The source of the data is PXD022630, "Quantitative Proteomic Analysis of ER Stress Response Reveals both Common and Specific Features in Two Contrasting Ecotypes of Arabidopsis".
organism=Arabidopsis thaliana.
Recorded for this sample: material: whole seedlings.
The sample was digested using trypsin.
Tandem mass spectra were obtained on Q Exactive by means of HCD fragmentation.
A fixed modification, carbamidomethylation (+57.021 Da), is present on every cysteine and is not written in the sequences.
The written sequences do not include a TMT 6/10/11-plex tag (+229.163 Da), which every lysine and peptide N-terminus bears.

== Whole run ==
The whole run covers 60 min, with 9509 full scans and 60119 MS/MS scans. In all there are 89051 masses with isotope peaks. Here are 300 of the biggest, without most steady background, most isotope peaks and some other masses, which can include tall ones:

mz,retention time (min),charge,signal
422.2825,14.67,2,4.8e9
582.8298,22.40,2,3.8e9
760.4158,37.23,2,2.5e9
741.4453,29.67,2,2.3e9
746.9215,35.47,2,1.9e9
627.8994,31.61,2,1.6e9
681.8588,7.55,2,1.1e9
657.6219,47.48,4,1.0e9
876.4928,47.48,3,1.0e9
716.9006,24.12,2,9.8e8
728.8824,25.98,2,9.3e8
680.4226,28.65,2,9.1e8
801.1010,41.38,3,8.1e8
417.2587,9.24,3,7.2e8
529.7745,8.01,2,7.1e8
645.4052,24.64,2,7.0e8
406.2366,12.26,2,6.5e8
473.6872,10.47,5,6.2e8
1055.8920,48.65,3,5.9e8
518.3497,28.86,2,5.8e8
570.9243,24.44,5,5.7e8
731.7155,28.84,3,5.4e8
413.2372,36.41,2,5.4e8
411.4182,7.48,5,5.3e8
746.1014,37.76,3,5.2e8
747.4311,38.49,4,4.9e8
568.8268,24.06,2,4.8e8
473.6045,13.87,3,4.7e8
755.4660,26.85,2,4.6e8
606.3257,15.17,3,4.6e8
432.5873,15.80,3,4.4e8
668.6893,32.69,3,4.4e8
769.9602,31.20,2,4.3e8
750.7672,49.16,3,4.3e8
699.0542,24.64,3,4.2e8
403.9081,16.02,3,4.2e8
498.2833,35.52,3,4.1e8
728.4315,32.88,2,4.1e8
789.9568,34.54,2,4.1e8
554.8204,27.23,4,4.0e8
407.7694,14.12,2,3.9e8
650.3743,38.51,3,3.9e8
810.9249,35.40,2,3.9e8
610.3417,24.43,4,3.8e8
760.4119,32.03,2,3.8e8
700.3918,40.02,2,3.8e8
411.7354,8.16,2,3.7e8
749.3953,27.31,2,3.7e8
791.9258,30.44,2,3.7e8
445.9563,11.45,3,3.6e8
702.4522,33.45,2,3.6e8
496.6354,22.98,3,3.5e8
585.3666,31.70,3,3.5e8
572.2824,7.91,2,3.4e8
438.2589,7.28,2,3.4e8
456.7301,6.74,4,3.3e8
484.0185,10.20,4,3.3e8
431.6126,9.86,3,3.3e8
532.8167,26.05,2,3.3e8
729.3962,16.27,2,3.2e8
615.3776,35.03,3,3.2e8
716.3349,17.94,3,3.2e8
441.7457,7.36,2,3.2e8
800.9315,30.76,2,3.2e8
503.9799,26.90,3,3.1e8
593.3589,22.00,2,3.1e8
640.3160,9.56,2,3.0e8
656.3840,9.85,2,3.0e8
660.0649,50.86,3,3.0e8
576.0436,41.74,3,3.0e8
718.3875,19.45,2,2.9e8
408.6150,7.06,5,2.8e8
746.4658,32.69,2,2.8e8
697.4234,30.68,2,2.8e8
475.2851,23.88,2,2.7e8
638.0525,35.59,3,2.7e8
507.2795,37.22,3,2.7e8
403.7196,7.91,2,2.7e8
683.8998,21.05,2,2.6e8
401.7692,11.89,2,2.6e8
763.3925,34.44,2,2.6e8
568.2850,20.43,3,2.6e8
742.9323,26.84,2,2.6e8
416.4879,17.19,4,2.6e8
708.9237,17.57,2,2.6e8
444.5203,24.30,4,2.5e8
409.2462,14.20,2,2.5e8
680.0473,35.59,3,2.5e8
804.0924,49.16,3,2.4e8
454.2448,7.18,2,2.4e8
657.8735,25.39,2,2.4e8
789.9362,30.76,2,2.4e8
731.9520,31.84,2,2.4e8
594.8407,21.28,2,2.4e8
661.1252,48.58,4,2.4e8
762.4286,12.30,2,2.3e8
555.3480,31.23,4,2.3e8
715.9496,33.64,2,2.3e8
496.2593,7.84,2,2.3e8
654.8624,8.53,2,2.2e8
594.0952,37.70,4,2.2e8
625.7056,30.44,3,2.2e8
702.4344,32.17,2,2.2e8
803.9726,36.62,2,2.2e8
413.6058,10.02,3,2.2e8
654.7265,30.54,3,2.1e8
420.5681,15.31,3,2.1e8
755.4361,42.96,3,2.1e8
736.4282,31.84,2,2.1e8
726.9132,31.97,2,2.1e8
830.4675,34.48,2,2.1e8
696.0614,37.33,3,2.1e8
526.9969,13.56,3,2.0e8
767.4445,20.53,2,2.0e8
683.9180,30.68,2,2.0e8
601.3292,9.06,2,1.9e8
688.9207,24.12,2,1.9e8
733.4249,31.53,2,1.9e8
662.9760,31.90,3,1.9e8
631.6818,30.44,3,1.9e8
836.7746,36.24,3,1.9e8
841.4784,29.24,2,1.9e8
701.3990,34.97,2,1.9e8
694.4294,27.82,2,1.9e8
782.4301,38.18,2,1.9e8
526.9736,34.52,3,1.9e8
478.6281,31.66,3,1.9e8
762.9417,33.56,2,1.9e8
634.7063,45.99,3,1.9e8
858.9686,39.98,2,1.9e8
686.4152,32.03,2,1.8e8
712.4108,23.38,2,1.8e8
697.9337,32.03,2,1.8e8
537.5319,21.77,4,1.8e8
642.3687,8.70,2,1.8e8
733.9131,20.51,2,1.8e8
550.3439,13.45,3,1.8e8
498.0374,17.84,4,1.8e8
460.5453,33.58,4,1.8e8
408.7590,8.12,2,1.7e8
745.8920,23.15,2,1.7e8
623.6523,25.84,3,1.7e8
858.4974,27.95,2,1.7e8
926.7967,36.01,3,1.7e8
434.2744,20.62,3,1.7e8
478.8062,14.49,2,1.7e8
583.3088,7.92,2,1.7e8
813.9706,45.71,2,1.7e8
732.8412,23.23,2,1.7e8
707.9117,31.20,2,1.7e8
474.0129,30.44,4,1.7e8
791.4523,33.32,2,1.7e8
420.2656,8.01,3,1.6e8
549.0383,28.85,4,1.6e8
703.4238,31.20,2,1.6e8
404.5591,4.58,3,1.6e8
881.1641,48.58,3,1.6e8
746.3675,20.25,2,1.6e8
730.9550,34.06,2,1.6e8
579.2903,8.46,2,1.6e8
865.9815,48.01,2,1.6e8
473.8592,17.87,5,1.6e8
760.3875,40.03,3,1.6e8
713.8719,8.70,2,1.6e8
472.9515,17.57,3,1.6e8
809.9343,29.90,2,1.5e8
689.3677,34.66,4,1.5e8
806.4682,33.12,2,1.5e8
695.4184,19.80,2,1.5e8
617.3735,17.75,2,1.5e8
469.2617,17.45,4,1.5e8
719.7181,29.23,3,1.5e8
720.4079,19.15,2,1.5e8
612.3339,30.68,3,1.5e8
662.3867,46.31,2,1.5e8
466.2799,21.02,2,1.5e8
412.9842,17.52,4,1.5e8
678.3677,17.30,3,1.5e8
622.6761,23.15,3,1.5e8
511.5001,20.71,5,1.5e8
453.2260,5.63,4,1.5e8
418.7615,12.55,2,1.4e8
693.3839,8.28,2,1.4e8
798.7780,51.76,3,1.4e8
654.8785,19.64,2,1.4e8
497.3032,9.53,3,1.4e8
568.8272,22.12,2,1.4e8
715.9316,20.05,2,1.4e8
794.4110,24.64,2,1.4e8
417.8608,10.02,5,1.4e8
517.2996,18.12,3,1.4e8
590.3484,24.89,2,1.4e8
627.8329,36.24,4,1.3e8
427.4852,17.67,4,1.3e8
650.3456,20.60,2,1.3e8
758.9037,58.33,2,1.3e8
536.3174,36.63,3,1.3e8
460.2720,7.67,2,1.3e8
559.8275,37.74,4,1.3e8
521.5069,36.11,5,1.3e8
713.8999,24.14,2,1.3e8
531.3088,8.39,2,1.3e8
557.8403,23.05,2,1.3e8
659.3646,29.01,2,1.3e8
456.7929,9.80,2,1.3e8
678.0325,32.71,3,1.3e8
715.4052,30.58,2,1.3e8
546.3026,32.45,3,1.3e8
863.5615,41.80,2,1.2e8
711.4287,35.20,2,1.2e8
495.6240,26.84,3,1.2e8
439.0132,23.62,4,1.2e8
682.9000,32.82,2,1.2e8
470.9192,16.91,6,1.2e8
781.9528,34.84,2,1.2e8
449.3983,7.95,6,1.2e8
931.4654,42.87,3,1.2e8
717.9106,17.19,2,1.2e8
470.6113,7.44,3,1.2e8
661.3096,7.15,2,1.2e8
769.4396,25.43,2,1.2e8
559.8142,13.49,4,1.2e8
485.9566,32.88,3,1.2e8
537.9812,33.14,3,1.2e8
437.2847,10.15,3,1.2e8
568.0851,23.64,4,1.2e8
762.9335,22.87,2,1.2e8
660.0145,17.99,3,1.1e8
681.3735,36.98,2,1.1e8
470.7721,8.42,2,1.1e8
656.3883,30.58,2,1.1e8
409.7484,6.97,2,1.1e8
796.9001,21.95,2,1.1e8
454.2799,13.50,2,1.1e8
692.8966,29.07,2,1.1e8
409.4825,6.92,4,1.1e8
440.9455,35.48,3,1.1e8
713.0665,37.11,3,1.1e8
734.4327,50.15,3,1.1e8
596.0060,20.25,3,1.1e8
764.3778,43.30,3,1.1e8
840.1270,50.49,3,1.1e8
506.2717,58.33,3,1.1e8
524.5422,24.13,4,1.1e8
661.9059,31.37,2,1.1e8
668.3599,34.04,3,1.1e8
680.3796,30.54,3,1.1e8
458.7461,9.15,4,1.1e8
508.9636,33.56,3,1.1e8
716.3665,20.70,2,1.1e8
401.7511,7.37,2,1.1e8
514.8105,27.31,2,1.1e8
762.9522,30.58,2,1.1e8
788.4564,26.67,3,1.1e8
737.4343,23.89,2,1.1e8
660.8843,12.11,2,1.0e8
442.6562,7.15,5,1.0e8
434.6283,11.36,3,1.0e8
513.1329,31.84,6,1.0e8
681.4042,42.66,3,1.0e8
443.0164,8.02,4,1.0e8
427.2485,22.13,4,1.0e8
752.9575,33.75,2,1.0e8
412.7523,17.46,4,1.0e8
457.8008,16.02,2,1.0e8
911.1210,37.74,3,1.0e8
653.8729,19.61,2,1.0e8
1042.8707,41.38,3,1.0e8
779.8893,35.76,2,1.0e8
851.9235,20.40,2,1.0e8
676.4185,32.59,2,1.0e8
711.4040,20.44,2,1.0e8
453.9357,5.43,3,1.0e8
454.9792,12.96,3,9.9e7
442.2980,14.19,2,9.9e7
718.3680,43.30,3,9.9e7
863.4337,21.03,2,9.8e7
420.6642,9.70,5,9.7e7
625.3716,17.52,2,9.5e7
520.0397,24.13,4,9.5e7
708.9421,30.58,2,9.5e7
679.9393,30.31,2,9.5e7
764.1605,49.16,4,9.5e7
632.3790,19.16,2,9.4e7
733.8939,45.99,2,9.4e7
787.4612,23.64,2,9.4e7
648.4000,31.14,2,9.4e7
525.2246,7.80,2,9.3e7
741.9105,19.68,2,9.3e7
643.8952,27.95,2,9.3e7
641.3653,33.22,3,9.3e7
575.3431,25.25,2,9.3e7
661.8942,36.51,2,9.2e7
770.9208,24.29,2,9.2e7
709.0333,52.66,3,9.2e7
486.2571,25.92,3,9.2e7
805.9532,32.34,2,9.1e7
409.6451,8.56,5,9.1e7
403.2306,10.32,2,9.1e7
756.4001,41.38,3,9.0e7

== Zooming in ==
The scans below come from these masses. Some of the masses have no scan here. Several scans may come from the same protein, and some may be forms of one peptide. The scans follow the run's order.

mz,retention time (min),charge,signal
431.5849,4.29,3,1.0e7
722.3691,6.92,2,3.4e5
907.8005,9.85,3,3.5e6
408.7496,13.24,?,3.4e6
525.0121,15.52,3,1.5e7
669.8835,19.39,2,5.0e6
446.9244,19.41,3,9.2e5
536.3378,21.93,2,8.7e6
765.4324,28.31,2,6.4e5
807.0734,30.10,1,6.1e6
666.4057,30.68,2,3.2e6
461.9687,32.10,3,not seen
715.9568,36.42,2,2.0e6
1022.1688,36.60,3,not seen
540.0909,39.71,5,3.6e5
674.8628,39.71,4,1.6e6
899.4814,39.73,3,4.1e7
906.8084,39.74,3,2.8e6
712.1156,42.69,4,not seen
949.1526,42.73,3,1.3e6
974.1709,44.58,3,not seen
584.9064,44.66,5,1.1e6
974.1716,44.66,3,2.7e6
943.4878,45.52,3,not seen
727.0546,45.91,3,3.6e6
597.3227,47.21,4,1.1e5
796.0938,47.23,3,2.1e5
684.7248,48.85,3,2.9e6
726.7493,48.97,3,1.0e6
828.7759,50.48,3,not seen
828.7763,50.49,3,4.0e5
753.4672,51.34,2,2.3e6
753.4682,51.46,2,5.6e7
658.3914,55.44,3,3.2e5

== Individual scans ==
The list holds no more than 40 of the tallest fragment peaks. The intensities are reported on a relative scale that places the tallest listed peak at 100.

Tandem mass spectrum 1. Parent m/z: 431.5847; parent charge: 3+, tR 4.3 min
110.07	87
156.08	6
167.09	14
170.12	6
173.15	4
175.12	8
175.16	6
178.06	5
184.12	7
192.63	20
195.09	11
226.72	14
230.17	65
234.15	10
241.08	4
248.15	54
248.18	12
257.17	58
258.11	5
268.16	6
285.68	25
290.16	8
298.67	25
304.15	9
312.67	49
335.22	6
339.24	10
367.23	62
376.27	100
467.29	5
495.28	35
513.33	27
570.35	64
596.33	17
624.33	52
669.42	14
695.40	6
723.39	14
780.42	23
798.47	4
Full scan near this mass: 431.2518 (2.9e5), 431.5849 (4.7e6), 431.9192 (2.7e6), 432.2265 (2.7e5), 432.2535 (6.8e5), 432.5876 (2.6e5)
Explained peaks:
376.27	y1 +K
513.33	y2 +H
257.17	y2^2
570.35	y3 +G
285.68	y3^2
669.42	y4 +V
335.22	y4^2
798.47	y5 +E
367.23	b1 +H
184.12	b1^2
495.28	b2 +Q
248.15	b2^2
624.33	b3 +E
312.67	b3^2
723.39	b4 +V
780.42	b5 +G
304.15	b3-NH3^2
467.29	a2
596.33	a3
695.40	a4
167.09	internal GH-CO
195.09	internal GH
258.11	internal QE
110.07	immonium H
230.17	tag ion
Suggested sequence: HQEVGHK
P(correct): 99%
Other contenders: -
From: Caffeoyl-CoA O-methyltransferase 1 (CCOAOMT1, O49499)

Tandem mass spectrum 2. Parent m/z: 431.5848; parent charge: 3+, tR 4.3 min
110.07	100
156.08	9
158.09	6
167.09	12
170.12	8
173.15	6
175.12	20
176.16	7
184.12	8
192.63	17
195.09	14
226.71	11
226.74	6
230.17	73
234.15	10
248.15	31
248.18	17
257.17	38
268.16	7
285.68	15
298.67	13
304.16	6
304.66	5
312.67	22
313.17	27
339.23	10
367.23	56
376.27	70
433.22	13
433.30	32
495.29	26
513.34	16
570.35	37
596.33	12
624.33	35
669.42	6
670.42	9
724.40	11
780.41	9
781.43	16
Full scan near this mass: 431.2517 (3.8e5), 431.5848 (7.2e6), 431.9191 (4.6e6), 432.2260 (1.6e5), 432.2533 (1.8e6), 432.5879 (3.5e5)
The same precursor as scan 1 and at about the same time. Recurring here: that scan's b3^2, b5, y1, y2, y2^2, y3, y3^2 and y4.
Explained peaks:
376.27	y1 +K
513.34	y2 +H
257.17	y2^2
570.35	y3 +G
285.68	y3^2
669.42	y4 +V
367.23	b1 +H
184.12	b1^2
495.29	b2 +Q
248.15	b2^2
624.33	b3 +E
312.67	b3^2
780.41	b5 +VG
304.16	b3-NH3^2
339.23	a1
596.33	a3
167.09	internal GH-CO
195.09	internal GH
110.07	immonium H
230.17	tag ion
Suggested sequence: HQEVGHK
P(correct): 99%
Other contenders: -
From: Caffeoyl-CoA O-methyltransferase 1 (CCOAOMT1, O49499)

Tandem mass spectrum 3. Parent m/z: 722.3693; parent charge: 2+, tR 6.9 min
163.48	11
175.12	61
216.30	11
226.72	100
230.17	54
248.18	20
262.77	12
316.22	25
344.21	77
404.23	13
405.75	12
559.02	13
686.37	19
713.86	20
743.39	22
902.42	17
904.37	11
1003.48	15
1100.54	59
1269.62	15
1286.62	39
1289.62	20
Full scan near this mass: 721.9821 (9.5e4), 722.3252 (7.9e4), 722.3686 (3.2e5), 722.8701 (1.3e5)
Explained peaks:
175.12	y1 +R
902.42	y9
1003.48	y10 +T
1100.54	y11 +P
344.21	b1 +N
686.37	b5
743.39	b6 +G
1269.62	b11
316.22	a1
713.86	prec-NH3^2
230.17	tag ion
Suggested sequence: NPTGSGPQSVDR
P(correct): 99%
Other contenders: -
From: La-related protein 1C (LARP1C, Q94K80)

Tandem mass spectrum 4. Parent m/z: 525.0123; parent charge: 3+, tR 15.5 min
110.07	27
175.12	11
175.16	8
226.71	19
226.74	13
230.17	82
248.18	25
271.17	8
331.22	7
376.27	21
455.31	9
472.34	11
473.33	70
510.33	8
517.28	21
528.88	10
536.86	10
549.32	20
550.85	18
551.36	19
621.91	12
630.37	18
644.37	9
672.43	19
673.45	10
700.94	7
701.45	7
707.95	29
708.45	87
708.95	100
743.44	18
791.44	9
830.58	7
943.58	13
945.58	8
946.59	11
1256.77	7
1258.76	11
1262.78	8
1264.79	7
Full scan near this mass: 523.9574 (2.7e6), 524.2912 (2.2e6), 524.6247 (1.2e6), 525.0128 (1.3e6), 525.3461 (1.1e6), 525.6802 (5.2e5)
Explained peaks:
376.27	y1 +K
473.33	y2 +P
830.58	y3 +K
472.34	y4^2 +I
528.88	y5^2 +I
621.91	y7^2 +GE
331.22	b1 +T
517.28	b3 +GE
630.37	b4 +I
743.44	b5 +I
550.85	b6^2 +K
455.31	y2-H2O
230.17	tag ion
551.36	b6^2 13C
Suggested sequence: TGEIIKPK
P(correct): 99%
Other contenders: -
From: Pre-mRNA-processing factor 19 (AXX17_At2g29790, A0A178VVW7)

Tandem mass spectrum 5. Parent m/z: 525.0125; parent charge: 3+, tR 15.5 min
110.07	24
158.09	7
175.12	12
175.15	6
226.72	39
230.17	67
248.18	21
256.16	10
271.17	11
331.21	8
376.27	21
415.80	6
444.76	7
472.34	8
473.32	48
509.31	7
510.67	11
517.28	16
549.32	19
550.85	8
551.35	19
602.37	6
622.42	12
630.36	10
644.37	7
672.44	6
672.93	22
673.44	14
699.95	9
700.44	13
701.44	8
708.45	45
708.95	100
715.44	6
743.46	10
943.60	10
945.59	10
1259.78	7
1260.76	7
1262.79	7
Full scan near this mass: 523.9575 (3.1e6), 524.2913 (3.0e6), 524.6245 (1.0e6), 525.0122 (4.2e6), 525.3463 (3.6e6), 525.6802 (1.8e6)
The same precursor as scan 4 and at about the same time. The peaks in common include that scan's b1, b3, b4, b5, b6^2, y1, y2 and y4^2.
Explained peaks:
376.27	y1 +K
473.32	y2 +P
415.80	y3^2 +K
472.34	y4^2 +I
331.21	b1 +T
517.28	b3 +GE
630.36	b4 +I
743.46	b5 +I
550.85	b6^2 +K
602.37	a4
230.17	tag ion
Suggested sequence: TGEIIKPK
P(correct): 99%
Other contenders: -
From: Pre-mRNA-processing factor 19 (AXX17_At2g29790, A0A178VVW7)

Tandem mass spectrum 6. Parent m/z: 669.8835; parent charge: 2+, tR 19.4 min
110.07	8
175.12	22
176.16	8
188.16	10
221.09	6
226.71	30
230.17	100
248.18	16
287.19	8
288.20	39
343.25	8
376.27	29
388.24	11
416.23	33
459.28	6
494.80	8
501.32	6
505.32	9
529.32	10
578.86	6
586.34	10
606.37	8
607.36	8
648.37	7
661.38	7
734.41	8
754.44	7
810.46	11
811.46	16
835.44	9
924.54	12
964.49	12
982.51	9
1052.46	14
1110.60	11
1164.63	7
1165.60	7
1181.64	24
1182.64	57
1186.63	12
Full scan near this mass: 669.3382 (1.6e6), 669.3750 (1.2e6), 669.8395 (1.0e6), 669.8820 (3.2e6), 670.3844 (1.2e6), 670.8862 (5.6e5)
Explained peaks:
376.27	y1 +K
505.32	y2 +E
606.37	y3 +T
810.46	y5 +GF
287.19	b1 +G
416.23	b2 +E
529.32	b3 +I
586.34	b4 +G
388.24	a2
501.32	a3
661.38	prec-NH3^2
230.17	tag ion
Suggested sequence: GEIGFTEK
P(correct): 99%
Other contenders: -
From: Anaerobic nitrite reductase AHB2 (AHB2, O24521)

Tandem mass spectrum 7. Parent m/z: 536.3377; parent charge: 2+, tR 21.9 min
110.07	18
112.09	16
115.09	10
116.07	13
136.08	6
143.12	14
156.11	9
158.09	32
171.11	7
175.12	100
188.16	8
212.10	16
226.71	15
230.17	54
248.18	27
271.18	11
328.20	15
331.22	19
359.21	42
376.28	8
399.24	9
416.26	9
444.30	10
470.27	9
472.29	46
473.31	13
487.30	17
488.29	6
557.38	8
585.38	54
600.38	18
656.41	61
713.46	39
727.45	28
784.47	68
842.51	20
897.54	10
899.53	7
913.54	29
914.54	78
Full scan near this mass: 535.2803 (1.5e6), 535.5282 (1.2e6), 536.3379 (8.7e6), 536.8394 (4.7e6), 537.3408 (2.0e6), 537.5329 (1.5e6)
Explained peaks:
175.12	y1 +R
416.26	y4 +AGL
487.30	y5 +A
600.38	y6 +I
713.46	y7 +L
359.21	b1 +E
472.29	b2 +L
585.38	b3 +I
656.41	b4 +A
727.45	b5 +A
784.47	b6 +G
158.09	y1-NH3
271.18	y2-NH3
328.20	y3-NH3
399.24	y4-NH3
470.27	y5-NH3
331.22	a1
444.30	a2
557.38	a3
143.12	internal GL-CO
171.11	internal GL
112.09	immonium R-NH3
230.17	tag ion
473.31	b2 13C
Suggested sequence: ELIAAGLR
P(correct): 99%
Other contenders: -
From: Serine carboxypeptidase-like 26 (SCPL26, Q9ZQQ0) (or a close relative)

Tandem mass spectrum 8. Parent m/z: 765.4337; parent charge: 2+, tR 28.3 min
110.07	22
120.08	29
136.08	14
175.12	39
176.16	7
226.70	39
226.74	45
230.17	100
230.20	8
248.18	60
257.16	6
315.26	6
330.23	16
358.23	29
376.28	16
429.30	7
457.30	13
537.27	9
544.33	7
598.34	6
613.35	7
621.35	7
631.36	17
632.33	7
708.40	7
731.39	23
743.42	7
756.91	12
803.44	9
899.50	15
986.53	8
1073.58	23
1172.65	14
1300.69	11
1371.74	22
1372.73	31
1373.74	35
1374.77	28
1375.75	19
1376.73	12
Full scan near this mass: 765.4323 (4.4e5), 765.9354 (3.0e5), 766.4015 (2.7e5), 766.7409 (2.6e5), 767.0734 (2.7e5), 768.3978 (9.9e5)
Explained peaks:
175.12	y1 +R
899.50	y7
986.53	y8 +S
1073.58	y9 +S
537.27	y9^2
1172.65	y10 +V
358.23	b1 +Q
457.30	b2 +V
544.33	b3 +S
631.36	b4 +S
257.16	y2-NH3
613.35	b4-H2O
330.23	a1
429.30	a2
756.91	prec-NH3^2
230.17	tag ion
Suggested sequence: QVSSPWTQIVR
P(correct): 99%
Other contenders: -
From: La-related protein 1C (LARP1C, Q94K80)

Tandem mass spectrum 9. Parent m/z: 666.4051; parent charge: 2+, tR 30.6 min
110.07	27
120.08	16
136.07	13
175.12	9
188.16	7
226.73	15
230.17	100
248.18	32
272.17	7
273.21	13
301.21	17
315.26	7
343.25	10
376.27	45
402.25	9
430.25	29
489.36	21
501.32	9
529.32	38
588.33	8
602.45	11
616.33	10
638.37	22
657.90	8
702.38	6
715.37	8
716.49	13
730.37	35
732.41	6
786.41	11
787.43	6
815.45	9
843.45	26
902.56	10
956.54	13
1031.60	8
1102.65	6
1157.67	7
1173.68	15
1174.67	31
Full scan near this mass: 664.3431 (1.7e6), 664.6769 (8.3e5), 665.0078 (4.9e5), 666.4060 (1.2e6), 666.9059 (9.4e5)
Explained peaks:
376.27	y1 +K
489.36	y2 +I
902.56	y5 +WNL
1031.60	y6 +E
301.21	b1 +A
430.25	b2 +E
616.33	b3 +W
730.37	b4 +N
843.45	b5 +L
956.54	b6 +I
273.21	a1
402.25	a2
588.33	a3
702.38	a4
815.45	a5
657.90	prec-NH3^2
230.17	tag ion
Suggested sequence: AEWNLIK
P(correct): 99%
Other contenders: -
From: Pre-mRNA-processing factor 19 (AXX17_At2g29790, A0A178VVW7)

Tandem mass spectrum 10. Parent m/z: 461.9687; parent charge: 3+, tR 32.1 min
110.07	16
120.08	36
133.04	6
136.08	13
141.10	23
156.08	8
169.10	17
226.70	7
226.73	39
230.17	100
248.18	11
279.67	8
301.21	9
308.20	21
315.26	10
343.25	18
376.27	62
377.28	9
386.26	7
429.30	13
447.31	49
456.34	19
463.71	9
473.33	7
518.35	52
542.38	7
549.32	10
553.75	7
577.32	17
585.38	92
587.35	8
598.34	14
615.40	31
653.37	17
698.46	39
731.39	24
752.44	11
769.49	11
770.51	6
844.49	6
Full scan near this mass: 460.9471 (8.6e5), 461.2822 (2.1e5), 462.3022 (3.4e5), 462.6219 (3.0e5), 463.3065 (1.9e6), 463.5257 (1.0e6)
Explained peaks:
376.27	y1 +K
447.31	y2 +A
518.35	y3 +A
615.40	y4 +P
308.20	y4^2
343.25	b1 +I
456.34	b2 +L
585.38	b3 +E
698.46	b4 +I
769.49	b5 +A
429.30	y2-H2O
315.26	a1
141.10	internal AP-CO
169.10	internal AP
230.17	tag ion
377.28	y1 13C
770.51	b5 13C
Suggested sequence: ILEIAPAAK
P(correct): 99%
Other contenders: -
From: Anaerobic nitrite reductase AHB2 (AHB2, O24521)

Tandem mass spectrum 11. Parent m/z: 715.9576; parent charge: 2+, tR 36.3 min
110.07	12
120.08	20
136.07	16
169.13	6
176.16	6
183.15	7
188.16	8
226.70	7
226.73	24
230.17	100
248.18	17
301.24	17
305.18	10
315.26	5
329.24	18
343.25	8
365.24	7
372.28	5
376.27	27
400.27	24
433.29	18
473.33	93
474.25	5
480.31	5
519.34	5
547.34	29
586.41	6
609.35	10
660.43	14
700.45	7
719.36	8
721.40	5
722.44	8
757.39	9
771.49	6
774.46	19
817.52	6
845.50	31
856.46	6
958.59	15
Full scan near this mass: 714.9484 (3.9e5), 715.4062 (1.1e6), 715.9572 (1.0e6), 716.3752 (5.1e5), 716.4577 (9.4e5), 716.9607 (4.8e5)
Explained peaks:
376.27	y1 +K
473.33	y2 +P
586.41	y3 +I
771.49	y5 +NA
329.24	b1 +V
400.27	b2 +A
547.34	b3 +F
660.43	b4 +I
774.46	b5 +N
845.50	b6 +A
958.59	b7 +I
301.24	a1
372.28	a2
519.34	a3
817.52	a6
120.08	immonium F
230.17	tag ion
Suggested sequence: VAFINAIPK
P(correct): 99%
Other contenders: -
From: 4-coumarate--CoA ligase-like 9 (4CLL9, Q84P23)

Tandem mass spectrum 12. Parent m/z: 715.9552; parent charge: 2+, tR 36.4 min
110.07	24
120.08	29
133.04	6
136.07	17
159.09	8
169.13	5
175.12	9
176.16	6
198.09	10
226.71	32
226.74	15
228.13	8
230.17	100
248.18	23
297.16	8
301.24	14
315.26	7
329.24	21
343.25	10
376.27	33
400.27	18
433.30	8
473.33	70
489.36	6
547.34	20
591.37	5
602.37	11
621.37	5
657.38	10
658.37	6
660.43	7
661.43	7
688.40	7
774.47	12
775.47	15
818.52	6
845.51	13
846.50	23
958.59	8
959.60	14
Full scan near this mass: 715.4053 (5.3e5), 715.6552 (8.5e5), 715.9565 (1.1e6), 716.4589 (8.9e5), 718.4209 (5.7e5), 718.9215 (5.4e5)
The same precursor as scan 11 and at about the same time. Shared peaks include that scan's b2, b3, b4, b5, b6, b7, y1 and y2.
Explained peaks:
376.27	y1 +K
473.33	y2 +P
329.24	b1 +V
400.27	b2 +A
547.34	b3 +F
660.43	b4 +I
774.47	b5 +N
845.51	b6 +A
958.59	b7 +I
301.24	a1
120.08	immonium F
230.17	tag ion
Suggested sequence: VAFINAIPK
P(correct): 99%
Other contenders: -
From: 4-coumarate--CoA ligase-like 9 (4CLL9, Q84P23)

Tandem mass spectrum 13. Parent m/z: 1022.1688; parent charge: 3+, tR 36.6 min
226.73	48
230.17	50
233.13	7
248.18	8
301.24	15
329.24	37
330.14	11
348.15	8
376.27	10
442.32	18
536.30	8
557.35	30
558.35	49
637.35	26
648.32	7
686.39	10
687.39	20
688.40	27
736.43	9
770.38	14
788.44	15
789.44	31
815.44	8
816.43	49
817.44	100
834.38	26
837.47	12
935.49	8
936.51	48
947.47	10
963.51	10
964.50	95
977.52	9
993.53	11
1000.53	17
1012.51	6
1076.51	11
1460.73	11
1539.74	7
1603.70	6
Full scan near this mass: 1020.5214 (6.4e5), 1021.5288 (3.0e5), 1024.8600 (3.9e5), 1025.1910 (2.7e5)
Explained peaks:
376.27	y1 +K
536.30	y2 +C
637.35	y3 +T
736.43	y4 +V
837.47	y5 +T
1000.53	y6 +Y
648.32	b4
834.38	b6 +AD
947.47	b7 +L
1076.51	b8 +E
770.38	b6-CH4SO
1012.51	b8-CH4SO
1539.74	b13-CH4SO
230.17	tag ion
Suggested sequence: AM(ox)EAADLEQGNIDPYSIYTVTCK via the M+1 peak
P(correct): 95%
Other contenders: -
From: Serine carboxypeptidase-like 26 (SCPL26, Q9ZQQ0)

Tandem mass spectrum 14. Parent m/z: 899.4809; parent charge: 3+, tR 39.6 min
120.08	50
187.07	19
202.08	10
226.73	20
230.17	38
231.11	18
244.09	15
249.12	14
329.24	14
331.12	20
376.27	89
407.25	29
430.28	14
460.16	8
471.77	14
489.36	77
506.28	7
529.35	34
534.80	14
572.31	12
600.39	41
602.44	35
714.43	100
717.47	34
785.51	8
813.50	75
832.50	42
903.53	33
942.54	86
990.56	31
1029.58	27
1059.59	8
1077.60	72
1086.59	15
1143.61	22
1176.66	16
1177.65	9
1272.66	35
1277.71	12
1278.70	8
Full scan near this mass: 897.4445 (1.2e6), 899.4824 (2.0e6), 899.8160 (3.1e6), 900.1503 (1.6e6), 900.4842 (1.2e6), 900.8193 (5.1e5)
Explained peaks:
376.27	y1 +K
489.36	y2 +L
602.44	y3 +I
717.47	y4 +D
832.50	y5 +D
903.53	y6 +A
990.56	y7 +S
1077.60	y8 +S
1176.66	y9 +V
1277.71	y10 +T
329.24	b1 +V
430.28	b2 +T
529.35	b3 +V
600.39	b4 +A
714.43	b5 +N
813.50	b6 +V
942.54	b7 +E
1029.58	b8 +S
1086.59	b9 +G
1143.61	b10 +G
1272.66	b11 +E
1059.59	y8-H2O
785.51	a6
187.07	internal GE
202.08	internal SGG
231.11	internal FT-H2O
244.09	internal GGE
249.12	internal FT
331.12	internal ESGG
120.08	immonium F
230.17	tag ion
1177.65	y9 13C
1278.70	y10 13C
Suggested sequence: VTVANVESGGEFTVSSADDILK
P(correct): 99%
Other contenders: -
From: Peroxiredoxin-2B (PRXIIB, Q9XEX2)

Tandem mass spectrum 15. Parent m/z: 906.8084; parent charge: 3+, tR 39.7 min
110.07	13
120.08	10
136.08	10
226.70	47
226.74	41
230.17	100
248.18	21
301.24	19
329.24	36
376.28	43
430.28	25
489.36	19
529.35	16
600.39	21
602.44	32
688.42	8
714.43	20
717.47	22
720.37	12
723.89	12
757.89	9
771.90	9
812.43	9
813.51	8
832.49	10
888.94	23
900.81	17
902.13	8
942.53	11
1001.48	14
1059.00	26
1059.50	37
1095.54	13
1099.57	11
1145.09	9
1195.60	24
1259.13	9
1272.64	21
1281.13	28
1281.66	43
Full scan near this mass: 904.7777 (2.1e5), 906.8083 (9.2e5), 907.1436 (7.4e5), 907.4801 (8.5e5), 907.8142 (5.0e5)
Explained peaks: nothing assigned
Suggested sequence: no peptide assigned

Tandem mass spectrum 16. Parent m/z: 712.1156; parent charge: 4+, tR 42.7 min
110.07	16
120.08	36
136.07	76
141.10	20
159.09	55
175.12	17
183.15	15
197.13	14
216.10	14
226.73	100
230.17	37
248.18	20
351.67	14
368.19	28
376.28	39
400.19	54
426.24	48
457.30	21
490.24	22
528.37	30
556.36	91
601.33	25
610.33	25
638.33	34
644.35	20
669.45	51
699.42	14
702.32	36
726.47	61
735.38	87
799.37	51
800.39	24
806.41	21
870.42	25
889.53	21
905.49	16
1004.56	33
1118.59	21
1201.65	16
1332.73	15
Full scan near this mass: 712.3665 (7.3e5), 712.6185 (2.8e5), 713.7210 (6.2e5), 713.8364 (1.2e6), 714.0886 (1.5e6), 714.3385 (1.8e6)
Explained peaks:
175.12	y1 +R
490.24	y4 +APM(ox)
702.32	y6 +PD
351.67	y6^2
799.37	y7 +P
400.19	y7^2
870.42	y8 +A
457.30	b3 +IGG
556.36	b4 +V
669.45	b5 +I
726.47	b6 +G
889.53	b7 +Y
1004.56	b8 +D
1118.59	b9 +N
1332.73	b11 +TL
426.24	y4-CH4SO
638.33	y6-CH4SO
735.38	y7-CH4SO
368.19	y7-CH4SO^2
806.41	y8-CH4SO
905.49	y9-CH4SO
1201.65	b10-H2O
528.37	a4
216.10	internal NT
136.07	immonium Y
159.09	immonium W
230.17	tag ion
800.39	y7 13C
Suggested sequence: IGGVIGYDNTLWNGSVVAPPDAPM(ox)R via the M+1 peak
P(correct): 80%
Other contenders: IGGVIGYDNTLWN(deam)GSVVAPPDAPM(ox)R, 15%
From: Caffeoyl-CoA O-methyltransferase 1 (CCOAOMT1, O49499)

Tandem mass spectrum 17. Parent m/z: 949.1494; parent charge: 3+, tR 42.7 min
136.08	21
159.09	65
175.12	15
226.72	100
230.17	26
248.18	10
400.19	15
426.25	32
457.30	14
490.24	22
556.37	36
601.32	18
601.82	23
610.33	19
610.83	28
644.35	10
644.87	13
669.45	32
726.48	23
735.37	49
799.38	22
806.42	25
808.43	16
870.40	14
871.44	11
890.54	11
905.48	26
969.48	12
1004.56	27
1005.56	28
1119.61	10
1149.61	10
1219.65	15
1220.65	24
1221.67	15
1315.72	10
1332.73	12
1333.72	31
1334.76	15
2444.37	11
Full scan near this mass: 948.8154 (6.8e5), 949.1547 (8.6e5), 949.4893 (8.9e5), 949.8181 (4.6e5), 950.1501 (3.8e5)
Explained peaks:
175.12	y1 +R
490.24	y4 +APM(ox)
799.38	y7 +PPD
400.19	y7^2
870.40	y8 +A
969.48	y9 +V
457.30	b3 +IGG
556.37	b4 +V
669.45	b5 +I
726.48	b6 +G
1004.56	b8 +YD
1220.65	b10 +N(deam)T
1333.72	b11 +L
426.25	y4-CH4SO
735.37	y7-CH4SO
806.42	y8-CH4SO
905.48	y9-CH4SO
1315.72	b11-H2O
136.08	immonium Y
159.09	immonium W
230.17	tag ion
1005.56	b8 13C
1221.67	b10 13C
Suggested sequence: IGGVIGYDN(deam)TLWNGSVVAPPDAPM(ox)R
P(correct): 60%
Other contenders: IGGVIGYDNTLWN(deam)GSVVAPPDAPM(ox)R, 25%; IGGVIGYDNTLWNGSVVAPPDAPM(ox)R via the M+1 peak, 5%
From: Caffeoyl-CoA O-methyltransferase 1 (CCOAOMT1, O49499)

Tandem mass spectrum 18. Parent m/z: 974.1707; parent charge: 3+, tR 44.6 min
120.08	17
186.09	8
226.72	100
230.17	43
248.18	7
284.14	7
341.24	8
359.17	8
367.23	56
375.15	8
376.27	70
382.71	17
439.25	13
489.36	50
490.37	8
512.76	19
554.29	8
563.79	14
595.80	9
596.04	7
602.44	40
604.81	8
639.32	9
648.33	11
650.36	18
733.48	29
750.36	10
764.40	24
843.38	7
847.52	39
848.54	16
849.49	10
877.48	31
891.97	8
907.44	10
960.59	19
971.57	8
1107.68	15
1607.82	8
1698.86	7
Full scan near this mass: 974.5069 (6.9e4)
Explained peaks:
376.27	y1 +K
489.36	y2 +I
602.44	y3 +L
733.48	y4 +M
847.52	y5 +N
960.59	y6 +L
1107.68	y7 +F
367.23	b1 +H
650.36	b3 +PW
764.40	b4 +N
382.71	b4^2
877.48	b5 +I
439.25	b5^2
512.76	b6^2 +M(ox)
750.36	b11^2
843.38	b13^2 +EG
554.29	b7-H2O^2
604.81	b8-H2O^2
648.33	b9-H2O^2
849.49	a5
186.09	internal GQ
284.14	internal PW
359.17	internal LNM
375.15	internal TSAD
120.08	immonium F
230.17	tag ion
490.37	y2 13C
Suggested sequence: HPWNIM(ox)TTSADEGQFLNMLIK
P(correct): 99%
Other contenders: -
From: Caffeoyl-CoA O-methyltransferase 1 (CCOAOMT1, O49499)

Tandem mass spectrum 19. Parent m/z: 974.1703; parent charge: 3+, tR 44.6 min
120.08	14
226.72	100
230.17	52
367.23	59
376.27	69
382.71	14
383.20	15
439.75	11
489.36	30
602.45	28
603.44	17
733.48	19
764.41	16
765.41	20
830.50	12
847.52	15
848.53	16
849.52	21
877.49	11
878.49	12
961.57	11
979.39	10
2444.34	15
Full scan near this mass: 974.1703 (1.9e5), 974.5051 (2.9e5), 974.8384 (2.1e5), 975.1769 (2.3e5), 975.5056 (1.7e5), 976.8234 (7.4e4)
The same precursor as scan 18 and at about the same time. Recurring here: scan 18's b4, b4^2, b5, y1, y2, y3, y4 and y5.
Explained peaks:
376.27	y1 +K
489.36	y2 +I
602.45	y3 +L
733.48	y4 +M
847.52	y5 +N
367.23	b1 +H
764.41	b4 +PWN
382.71	b4^2
877.49	b5 +I
830.50	y5-NH3
120.08	immonium F
230.17	tag ion
878.49	b5 13C
Suggested sequence: HPWNIM(ox)TTSADEGQFLNMLIK
P(correct): 90%
Other contenders: -
From: Caffeoyl-CoA O-methyltransferase 1 (CCOAOMT1, O49499)

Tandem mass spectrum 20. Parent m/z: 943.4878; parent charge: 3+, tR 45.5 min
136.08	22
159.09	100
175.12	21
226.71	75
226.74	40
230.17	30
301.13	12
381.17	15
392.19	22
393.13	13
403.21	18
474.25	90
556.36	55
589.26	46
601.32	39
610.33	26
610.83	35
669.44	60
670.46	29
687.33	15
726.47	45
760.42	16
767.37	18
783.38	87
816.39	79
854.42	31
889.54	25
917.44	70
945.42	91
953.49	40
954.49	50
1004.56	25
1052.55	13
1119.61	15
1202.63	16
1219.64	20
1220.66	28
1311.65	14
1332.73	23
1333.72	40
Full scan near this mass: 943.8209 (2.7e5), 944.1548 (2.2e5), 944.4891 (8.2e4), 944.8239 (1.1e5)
Explained peaks:
175.12	y1 +R
403.21	y3 +PM
474.25	y4 +A
589.26	y5 +D
783.38	y7 +PP
392.19	y7^2
854.42	y8 +A
953.49	y9 +V
1052.55	y10 +V
556.36	b4
669.44	b5 +I
726.47	b6 +G
889.54	b7 +Y
1004.56	b8 +D
1219.64	b10 +NT
1332.73	b11 +L
1202.63	b10-NH3
301.13	internal WN
381.17	internal APPD
136.08	immonium Y
159.09	immonium W
230.17	tag ion
670.46	b5 13C
1220.66	b10 13C
Suggested sequence: IGGVIGYDNTLWNGSVVAPPDAPMR
P(correct): 99%
Other contenders: -
From: Caffeoyl-CoA O-methyltransferase 1 (CCOAOMT1, O49499)

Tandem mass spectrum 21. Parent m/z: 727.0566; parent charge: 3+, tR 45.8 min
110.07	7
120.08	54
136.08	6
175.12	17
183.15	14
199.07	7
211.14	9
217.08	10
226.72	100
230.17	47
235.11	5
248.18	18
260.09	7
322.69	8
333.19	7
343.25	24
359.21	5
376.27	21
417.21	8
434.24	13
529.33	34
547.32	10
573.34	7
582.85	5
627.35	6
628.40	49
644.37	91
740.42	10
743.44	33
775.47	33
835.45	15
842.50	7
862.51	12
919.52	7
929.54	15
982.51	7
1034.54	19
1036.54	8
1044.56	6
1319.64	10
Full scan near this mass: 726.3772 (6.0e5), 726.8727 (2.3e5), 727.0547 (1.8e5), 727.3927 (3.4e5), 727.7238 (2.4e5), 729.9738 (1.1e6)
Explained peaks:
175.12	y1 +R
333.19	y3 +GT
434.24	y4 +T
547.32	y5 +I
644.37	y6 +P
322.69	y6^2
743.44	y7 +V
842.50	y8 +V
929.54	y9 +S
1044.56	y10 +D
343.25	b1 +I
529.33	b2 +W
628.40	b3 +V
775.47	b4 +F
862.51	b5 +S
919.52	b6 +G
1034.54	b7 +D
417.21	y4-NH3
627.35	y6-NH3
1319.64	b10-H2O
183.15	internal PI-CO
199.07	internal DT-H2O
211.14	internal PI
217.08	internal DT
235.11	internal FS
260.09	internal SGD
120.08	immonium F
230.17	tag ion
Suggested sequence: IWVFSGDTDSVVPITGTR
P(correct): 99%
Other contenders: -
From: Serine carboxypeptidase-like 26 (SCPL26, Q9ZQQ0)

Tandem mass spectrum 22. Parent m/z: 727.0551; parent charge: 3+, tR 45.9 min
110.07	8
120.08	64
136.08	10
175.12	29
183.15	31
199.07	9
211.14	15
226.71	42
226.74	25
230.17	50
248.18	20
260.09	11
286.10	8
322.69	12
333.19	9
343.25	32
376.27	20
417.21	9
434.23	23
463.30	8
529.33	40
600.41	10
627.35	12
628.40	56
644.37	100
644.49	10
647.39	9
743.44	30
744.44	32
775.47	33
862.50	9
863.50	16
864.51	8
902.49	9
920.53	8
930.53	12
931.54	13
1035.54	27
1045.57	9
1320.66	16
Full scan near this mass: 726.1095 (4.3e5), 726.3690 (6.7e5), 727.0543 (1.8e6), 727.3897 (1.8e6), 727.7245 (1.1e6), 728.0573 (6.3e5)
Same precursor as scan 21 and at about the same time. Shared peaks include that scan's b4, b5, y1, y3, y4, y6, y6^2 and y7.
Explained peaks:
175.12	y1 +R
333.19	y3 +GT
434.23	y4 +T
644.37	y6 +PI
322.69	y6^2
743.44	y7 +V
343.25	b1 +I
529.33	b2 +W
628.40	b3 +V
775.47	b4 +F
862.50	b5 +S
417.21	y4-NH3
627.35	y6-NH3
600.41	a3
183.15	internal PI-CO
211.14	internal PI
260.09	internal SGD
120.08	immonium F
230.17	tag ion
Suggested sequence: IWVFSGDTDSVVPITGTR
P(correct): 99%
Other contenders: -
From: Serine carboxypeptidase-like 26 (SCPL26, Q9ZQQ0)

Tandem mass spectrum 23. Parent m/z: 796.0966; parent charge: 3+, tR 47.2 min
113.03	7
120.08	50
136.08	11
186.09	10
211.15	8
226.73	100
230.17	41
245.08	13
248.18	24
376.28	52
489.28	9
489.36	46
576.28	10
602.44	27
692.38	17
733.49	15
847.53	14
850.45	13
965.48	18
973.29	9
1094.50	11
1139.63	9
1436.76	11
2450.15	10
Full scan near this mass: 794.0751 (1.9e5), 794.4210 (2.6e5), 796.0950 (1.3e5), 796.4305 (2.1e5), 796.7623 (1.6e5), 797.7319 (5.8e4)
Compared with scan 19, this peptide measures about 534.22 Da lighter. The peaks in common include that scan's y1, y2, y3, y4 and y5.
Explained peaks:
376.28	y1 +K
489.36	y2 +I
602.44	y3 +L
733.49	y4 +M
847.53	y5 +N
692.38	b4
850.45	b6 +SA
965.48	b7 +D
186.09	internal GQ
245.08	internal DE
120.08	immonium F
230.17	tag ion
Suggested sequence: IM(ox)TTSADEGQFLNMLIK
P(correct): 99%
Other contenders: -
From: Caffeoyl-CoA O-methyltransferase 1 (CCOAOMT1, O49499)

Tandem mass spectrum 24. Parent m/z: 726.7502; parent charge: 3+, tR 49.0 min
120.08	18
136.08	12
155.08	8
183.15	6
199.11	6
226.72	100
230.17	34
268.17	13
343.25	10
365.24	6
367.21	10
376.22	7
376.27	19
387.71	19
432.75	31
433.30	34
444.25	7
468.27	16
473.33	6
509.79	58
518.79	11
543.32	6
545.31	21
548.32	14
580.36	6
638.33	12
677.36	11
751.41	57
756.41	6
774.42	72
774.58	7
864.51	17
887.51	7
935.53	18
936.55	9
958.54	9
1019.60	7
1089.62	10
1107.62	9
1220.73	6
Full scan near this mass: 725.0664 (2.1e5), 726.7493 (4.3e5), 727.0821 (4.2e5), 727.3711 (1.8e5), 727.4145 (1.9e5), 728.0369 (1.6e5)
Explained peaks:
376.27	y1 +K
433.30	y2 +G
548.32	y3 +D
677.36	y4 +E
774.42	y5 +P
387.71	y5^2
887.51	y6 +L
444.25	y6^2
958.54	y7 +A
543.32	y14^3
638.33	b4
751.41	b5 +L
864.51	b6 +L
935.53	b7 +A
1107.62	b9 +TA
1220.73	b10 +L
756.41	y5-H2O
1089.62	b9-H2O
136.08	immonium Y
230.17	tag ion
936.55	b7 13C
Suggested sequence: TGYSLLATALALPEDGK
P(correct): 99%
Other contenders: -
From: Caffeoyl-CoA O-methyltransferase 1 (CCOAOMT1, O49499)

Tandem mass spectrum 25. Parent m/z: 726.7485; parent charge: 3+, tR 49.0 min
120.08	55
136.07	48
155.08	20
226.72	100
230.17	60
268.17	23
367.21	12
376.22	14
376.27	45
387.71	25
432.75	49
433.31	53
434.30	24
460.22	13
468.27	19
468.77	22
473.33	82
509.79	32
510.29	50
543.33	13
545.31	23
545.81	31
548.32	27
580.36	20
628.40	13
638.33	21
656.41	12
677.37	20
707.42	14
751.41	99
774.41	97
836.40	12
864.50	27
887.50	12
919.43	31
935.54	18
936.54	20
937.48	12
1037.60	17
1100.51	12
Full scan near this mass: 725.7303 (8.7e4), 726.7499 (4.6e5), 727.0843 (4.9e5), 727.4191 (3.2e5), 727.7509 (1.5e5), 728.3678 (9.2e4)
The same precursor as scan 24 and at about the same time. Recurring here: that scan's b7, y1, y2, y3, y4, y5, y5^2 and y6.
Explained peaks:
376.27	y1 +K
433.31	y2 +G
548.32	y3 +D
677.37	y4 +E
774.41	y5 +P
387.71	y5^2
887.50	y6 +L
638.33	b4
751.41	b5 +L
864.50	b6 +L
935.54	b7 +A
136.07	immonium Y
230.17	tag ion
936.54	b7 13C
Suggested sequence: TGYSLLATALALPEDGK
P(correct): 99%
Other contenders: -
From: Caffeoyl-CoA O-methyltransferase 1 (CCOAOMT1, O49499)

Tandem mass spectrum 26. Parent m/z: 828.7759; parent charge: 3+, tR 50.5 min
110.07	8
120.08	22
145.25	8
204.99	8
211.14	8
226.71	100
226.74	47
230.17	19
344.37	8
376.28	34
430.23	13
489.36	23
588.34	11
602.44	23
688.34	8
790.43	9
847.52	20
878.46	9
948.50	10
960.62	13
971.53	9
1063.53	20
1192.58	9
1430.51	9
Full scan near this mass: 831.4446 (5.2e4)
Relative to scan 23, this peptide measures about 98.04 Da heavier. The peaks in common include that scan's y1, y2, y3 and y5. Moved by the same mass: scan 23's b4 to 790.43 (b5 here), b6 to 948.50 (b7 here), b7 to 1063.53 (b8 here).
Explained peaks:
376.28	y1 +K
489.36	y2 +I
602.44	y3 +L
847.52	y5 +NM
960.62	y6 +L
588.34	b3 +NIM
790.43	b5 +TT
948.50	b7 +SA
1063.53	b8 +D
1192.58	b9 +E
120.08	immonium F
230.17	tag ion
Suggested sequence: NIMTTSADEGQFLNMLIK
P(correct): 99%
Other contenders: -
From: Caffeoyl-CoA O-methyltransferase 1 (CCOAOMT1, O49499)

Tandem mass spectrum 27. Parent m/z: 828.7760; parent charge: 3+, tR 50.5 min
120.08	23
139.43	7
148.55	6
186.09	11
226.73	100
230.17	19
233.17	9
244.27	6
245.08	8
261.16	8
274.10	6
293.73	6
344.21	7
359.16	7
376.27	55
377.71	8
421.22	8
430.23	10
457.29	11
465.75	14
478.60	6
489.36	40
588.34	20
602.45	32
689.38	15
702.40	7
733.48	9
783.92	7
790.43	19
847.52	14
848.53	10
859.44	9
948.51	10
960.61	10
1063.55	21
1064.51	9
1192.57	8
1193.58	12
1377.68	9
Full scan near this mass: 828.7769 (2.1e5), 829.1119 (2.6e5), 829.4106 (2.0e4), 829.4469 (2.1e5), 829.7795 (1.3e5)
Same precursor as scan 26 and at about the same time. Shared peaks include that scan's b7, b8, b9, y1, y2, y3, y5 and y6.
Explained peaks:
376.27	y1 +K
489.36	y2 +I
602.45	y3 +L
733.48	y4 +M
847.52	y5 +N
960.61	y6 +L
344.21	b1 +N
457.29	b2 +I
588.34	b3 +M
689.38	b4 +T
790.43	b5 +T
948.51	b7 +SA
1063.55	b8 +D
1192.57	b9 +E
1377.68	b11 +GQ
702.40	y10-H2O^2
859.44	b6-H2O
186.09	internal GQ
233.17	internal FL-CO
245.08	internal DE
261.16	internal FL
274.10	internal SAD
120.08	immonium F
230.17	tag ion
848.53	y5 13C
Suggested sequence: NIMTTSADEGQFLNMLIK
P(correct): 99%
Other contenders: -
From: Caffeoyl-CoA O-methyltransferase 1 (CCOAOMT1, O49499)

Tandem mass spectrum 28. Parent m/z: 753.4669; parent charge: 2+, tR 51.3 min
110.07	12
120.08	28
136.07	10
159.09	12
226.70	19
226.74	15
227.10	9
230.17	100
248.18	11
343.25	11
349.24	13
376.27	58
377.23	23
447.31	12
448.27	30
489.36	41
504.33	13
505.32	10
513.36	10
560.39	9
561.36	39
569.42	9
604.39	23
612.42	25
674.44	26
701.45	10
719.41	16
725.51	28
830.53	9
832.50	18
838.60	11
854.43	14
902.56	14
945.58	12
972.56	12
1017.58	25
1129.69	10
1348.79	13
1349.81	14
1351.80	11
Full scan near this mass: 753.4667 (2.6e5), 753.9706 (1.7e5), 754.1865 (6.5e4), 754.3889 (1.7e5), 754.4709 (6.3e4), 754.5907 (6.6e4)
Explained peaks:
376.27	y1 +K
489.36	y2 +L
604.39	y3 +D
719.41	y4 +D
832.50	y5 +L
945.58	y6 +L
1129.69	y8 +AL
377.23	b1 +F
448.27	b2 +A
561.36	b3 +L
674.44	b4 +L
902.56	b6 +LD
1017.58	b7 +D
349.24	a1
120.08	immonium F
230.17	tag ion
Suggested sequence: FALLLDDLK
P(correct): 99%
Other contenders: -
From: Peroxiredoxin-2B (PRXIIB, Q9XEX2)

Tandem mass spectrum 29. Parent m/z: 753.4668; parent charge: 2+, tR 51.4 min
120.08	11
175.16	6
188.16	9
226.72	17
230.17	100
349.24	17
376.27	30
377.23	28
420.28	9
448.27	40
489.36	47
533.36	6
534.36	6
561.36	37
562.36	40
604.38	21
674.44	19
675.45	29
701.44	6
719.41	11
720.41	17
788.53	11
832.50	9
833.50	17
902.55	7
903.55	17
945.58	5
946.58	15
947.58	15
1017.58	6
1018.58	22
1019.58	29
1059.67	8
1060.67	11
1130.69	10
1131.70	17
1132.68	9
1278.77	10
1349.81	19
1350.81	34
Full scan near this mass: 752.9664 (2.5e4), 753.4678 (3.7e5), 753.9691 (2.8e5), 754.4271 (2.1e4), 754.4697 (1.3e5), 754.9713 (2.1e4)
Same precursor as scan 28 and at about the same time. Shared peaks include scan 28's b6, b7, y1, y2, y3, y4, y5 and y6.
Explained peaks:
376.27	y1 +K
489.36	y2 +L
604.38	y3 +D
719.41	y4 +D
832.50	y5 +L
945.58	y6 +L
448.27	b2 +FA
561.36	b3 +L
674.44	b4 +L
902.55	b6 +LD
1017.58	b7 +D
349.24	a1
420.28	a2
533.36	a3
120.08	immonium F
230.17	tag ion
Suggested sequence: FALLLDDLK
P(correct): 99%
Other contenders: -
From: Peroxiredoxin-2B (PRXIIB, Q9XEX2)

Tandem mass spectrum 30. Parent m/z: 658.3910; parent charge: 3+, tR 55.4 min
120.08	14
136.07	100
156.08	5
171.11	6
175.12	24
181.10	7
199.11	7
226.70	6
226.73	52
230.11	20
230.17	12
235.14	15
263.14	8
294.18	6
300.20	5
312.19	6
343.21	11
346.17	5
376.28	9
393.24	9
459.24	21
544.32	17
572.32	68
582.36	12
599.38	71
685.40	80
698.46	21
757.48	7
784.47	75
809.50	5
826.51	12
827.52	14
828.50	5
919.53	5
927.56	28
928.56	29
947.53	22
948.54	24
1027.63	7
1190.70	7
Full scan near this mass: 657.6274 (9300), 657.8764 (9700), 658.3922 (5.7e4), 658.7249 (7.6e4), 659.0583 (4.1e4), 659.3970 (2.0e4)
Explained peaks:
175.12	y1 +R
599.38	y5
300.20	y5^2
698.46	y6 +V
826.51	y7 +Q
927.56	y8 +T
459.24	b2 +DN
572.32	b3 +I
685.40	b4 +L
784.47	b5 +V
947.53	b6 +Y
582.36	y5-NH3
544.32	a3
919.53	a6
171.11	internal PT-CO
181.10	internal PT-H2O
199.11	internal PT
230.11	internal TQ
235.14	internal VY-CO
263.14	internal VY
294.18	internal PTL-H2O
312.19	internal PTL
136.07	immonium Y
230.17	tag ion
928.56	y8 13C
948.54	b6 13C
Suggested sequence: DNILVYVTQVPTLLR
P(correct): 99%
Other contenders: -
From: Importin beta-like SAD2 (SAD2, F4IRR2)

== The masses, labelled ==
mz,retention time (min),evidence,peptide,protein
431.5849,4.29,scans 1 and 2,HQEVGHK,CCOAOMT1
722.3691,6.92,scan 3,NPTGSGPQSVDR,LARP1C
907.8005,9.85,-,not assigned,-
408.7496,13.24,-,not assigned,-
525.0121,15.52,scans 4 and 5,TGEIIKPK,Pre-mRNA-processing factor 19 (A0A178VVW7)
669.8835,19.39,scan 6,GEIGFTEK,AHB2
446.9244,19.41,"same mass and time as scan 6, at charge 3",GEIGFTEK,AHB2
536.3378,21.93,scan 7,ELIAAGLR,SCPL26 (or a close relative)
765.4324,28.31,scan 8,QVSSPWTQIVR,LARP1C
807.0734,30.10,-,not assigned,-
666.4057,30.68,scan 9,AEWNLIK,Pre-mRNA-processing factor 19 (A0A178VVW7)
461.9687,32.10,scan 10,ILEIAPAAK,AHB2
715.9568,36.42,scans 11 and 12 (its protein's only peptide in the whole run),VAFINAIPK,4CLL9 (rests on one peptide)
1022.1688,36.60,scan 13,AM(ox)EAADLEQGNIDPYSIYTVTCK via the M+1 peak,SCPL26
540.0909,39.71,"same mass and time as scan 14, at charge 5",VTVANVESGGEFTVSSADDILK,PRXIIB
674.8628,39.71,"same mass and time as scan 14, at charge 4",VTVANVESGGEFTVSSADDILK,PRXIIB
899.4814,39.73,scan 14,VTVANVESGGEFTVSSADDILK,PRXIIB
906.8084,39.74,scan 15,not assigned,-
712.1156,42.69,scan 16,IGGVIGYDNTLWNGSVVAPPDAPM(ox)R via the M+1 peak (uncertain),CCOAOMT1
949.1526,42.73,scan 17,IGGVIGYDN(deam)TLWNGSVVAPPDAPM(ox)R (modification uncertain),CCOAOMT1
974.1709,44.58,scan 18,HPWNIM(ox)TTSADEGQFLNMLIK,CCOAOMT1
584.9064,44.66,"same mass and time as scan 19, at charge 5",HPWNIM(ox)TTSADEGQFLNMLIK,CCOAOMT1
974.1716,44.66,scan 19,HPWNIM(ox)TTSADEGQFLNMLIK,CCOAOMT1
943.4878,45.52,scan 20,IGGVIGYDNTLWNGSVVAPPDAPMR,CCOAOMT1
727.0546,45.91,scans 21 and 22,IWVFSGDTDSVVPITGTR,SCPL26
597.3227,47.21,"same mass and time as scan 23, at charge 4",IM(ox)TTSADEGQFLNMLIK,CCOAOMT1
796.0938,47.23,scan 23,IM(ox)TTSADEGQFLNMLIK,CCOAOMT1
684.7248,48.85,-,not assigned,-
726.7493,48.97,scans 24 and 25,TGYSLLATALALPEDGK,CCOAOMT1
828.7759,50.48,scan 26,NIMTTSADEGQFLNMLIK,CCOAOMT1
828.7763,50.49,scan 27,NIMTTSADEGQFLNMLIK,CCOAOMT1
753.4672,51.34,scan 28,FALLLDDLK,PRXIIB
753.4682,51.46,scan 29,FALLLDDLK,PRXIIB
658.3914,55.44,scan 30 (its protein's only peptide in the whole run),DNILVYVTQVPTLLR,SAD2 (rests on one peptide)

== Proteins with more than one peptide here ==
- Scans 1, 2, 16, 17, 18, 19, 20, 23, 24, 25, 26 and 27: 6 peptides of Caffeoyl-CoA O-methyltransferase 1 (CCOAOMT1, O49499). These scans cover residues 27-33, 68-88, 102-118 and 194-218 of its 259 residues.
- Scans 3 and 8: 2 peptides of La-related protein 1C (LARP1C, Q94K80). These scans cover residues 40-50 and 454-465 of its 523 residues.
- Scans 4, 5 and 9: 2 peptides of Pre-mRNA-processing factor 19 (AXX17_At2g29790, A0A178VVW7). These scans cover residues 55-62 and 466-472 of its 525 residues.
- Scans 6 and 10: 2 peptides of Anaerobic nitrite reductase AHB2 (AHB2, O24521). These scans cover residues 2-9 and 36-44 of its 158 residues.
- Scans 7, 13, 21 and 22: 3 peptides of Serine carboxypeptidase-like 26 (SCPL26, Q9ZQQ0). These scans cover residues 259-281 and 359-384 of its 452 residues. 1 of the peptides could also come from a close relative.
- Scans 14, 28 and 29: 2 peptides of Peroxiredoxin-2B (PRXIIB, Q9XEX2). These scans cover residues 130-160 of its 162 residues.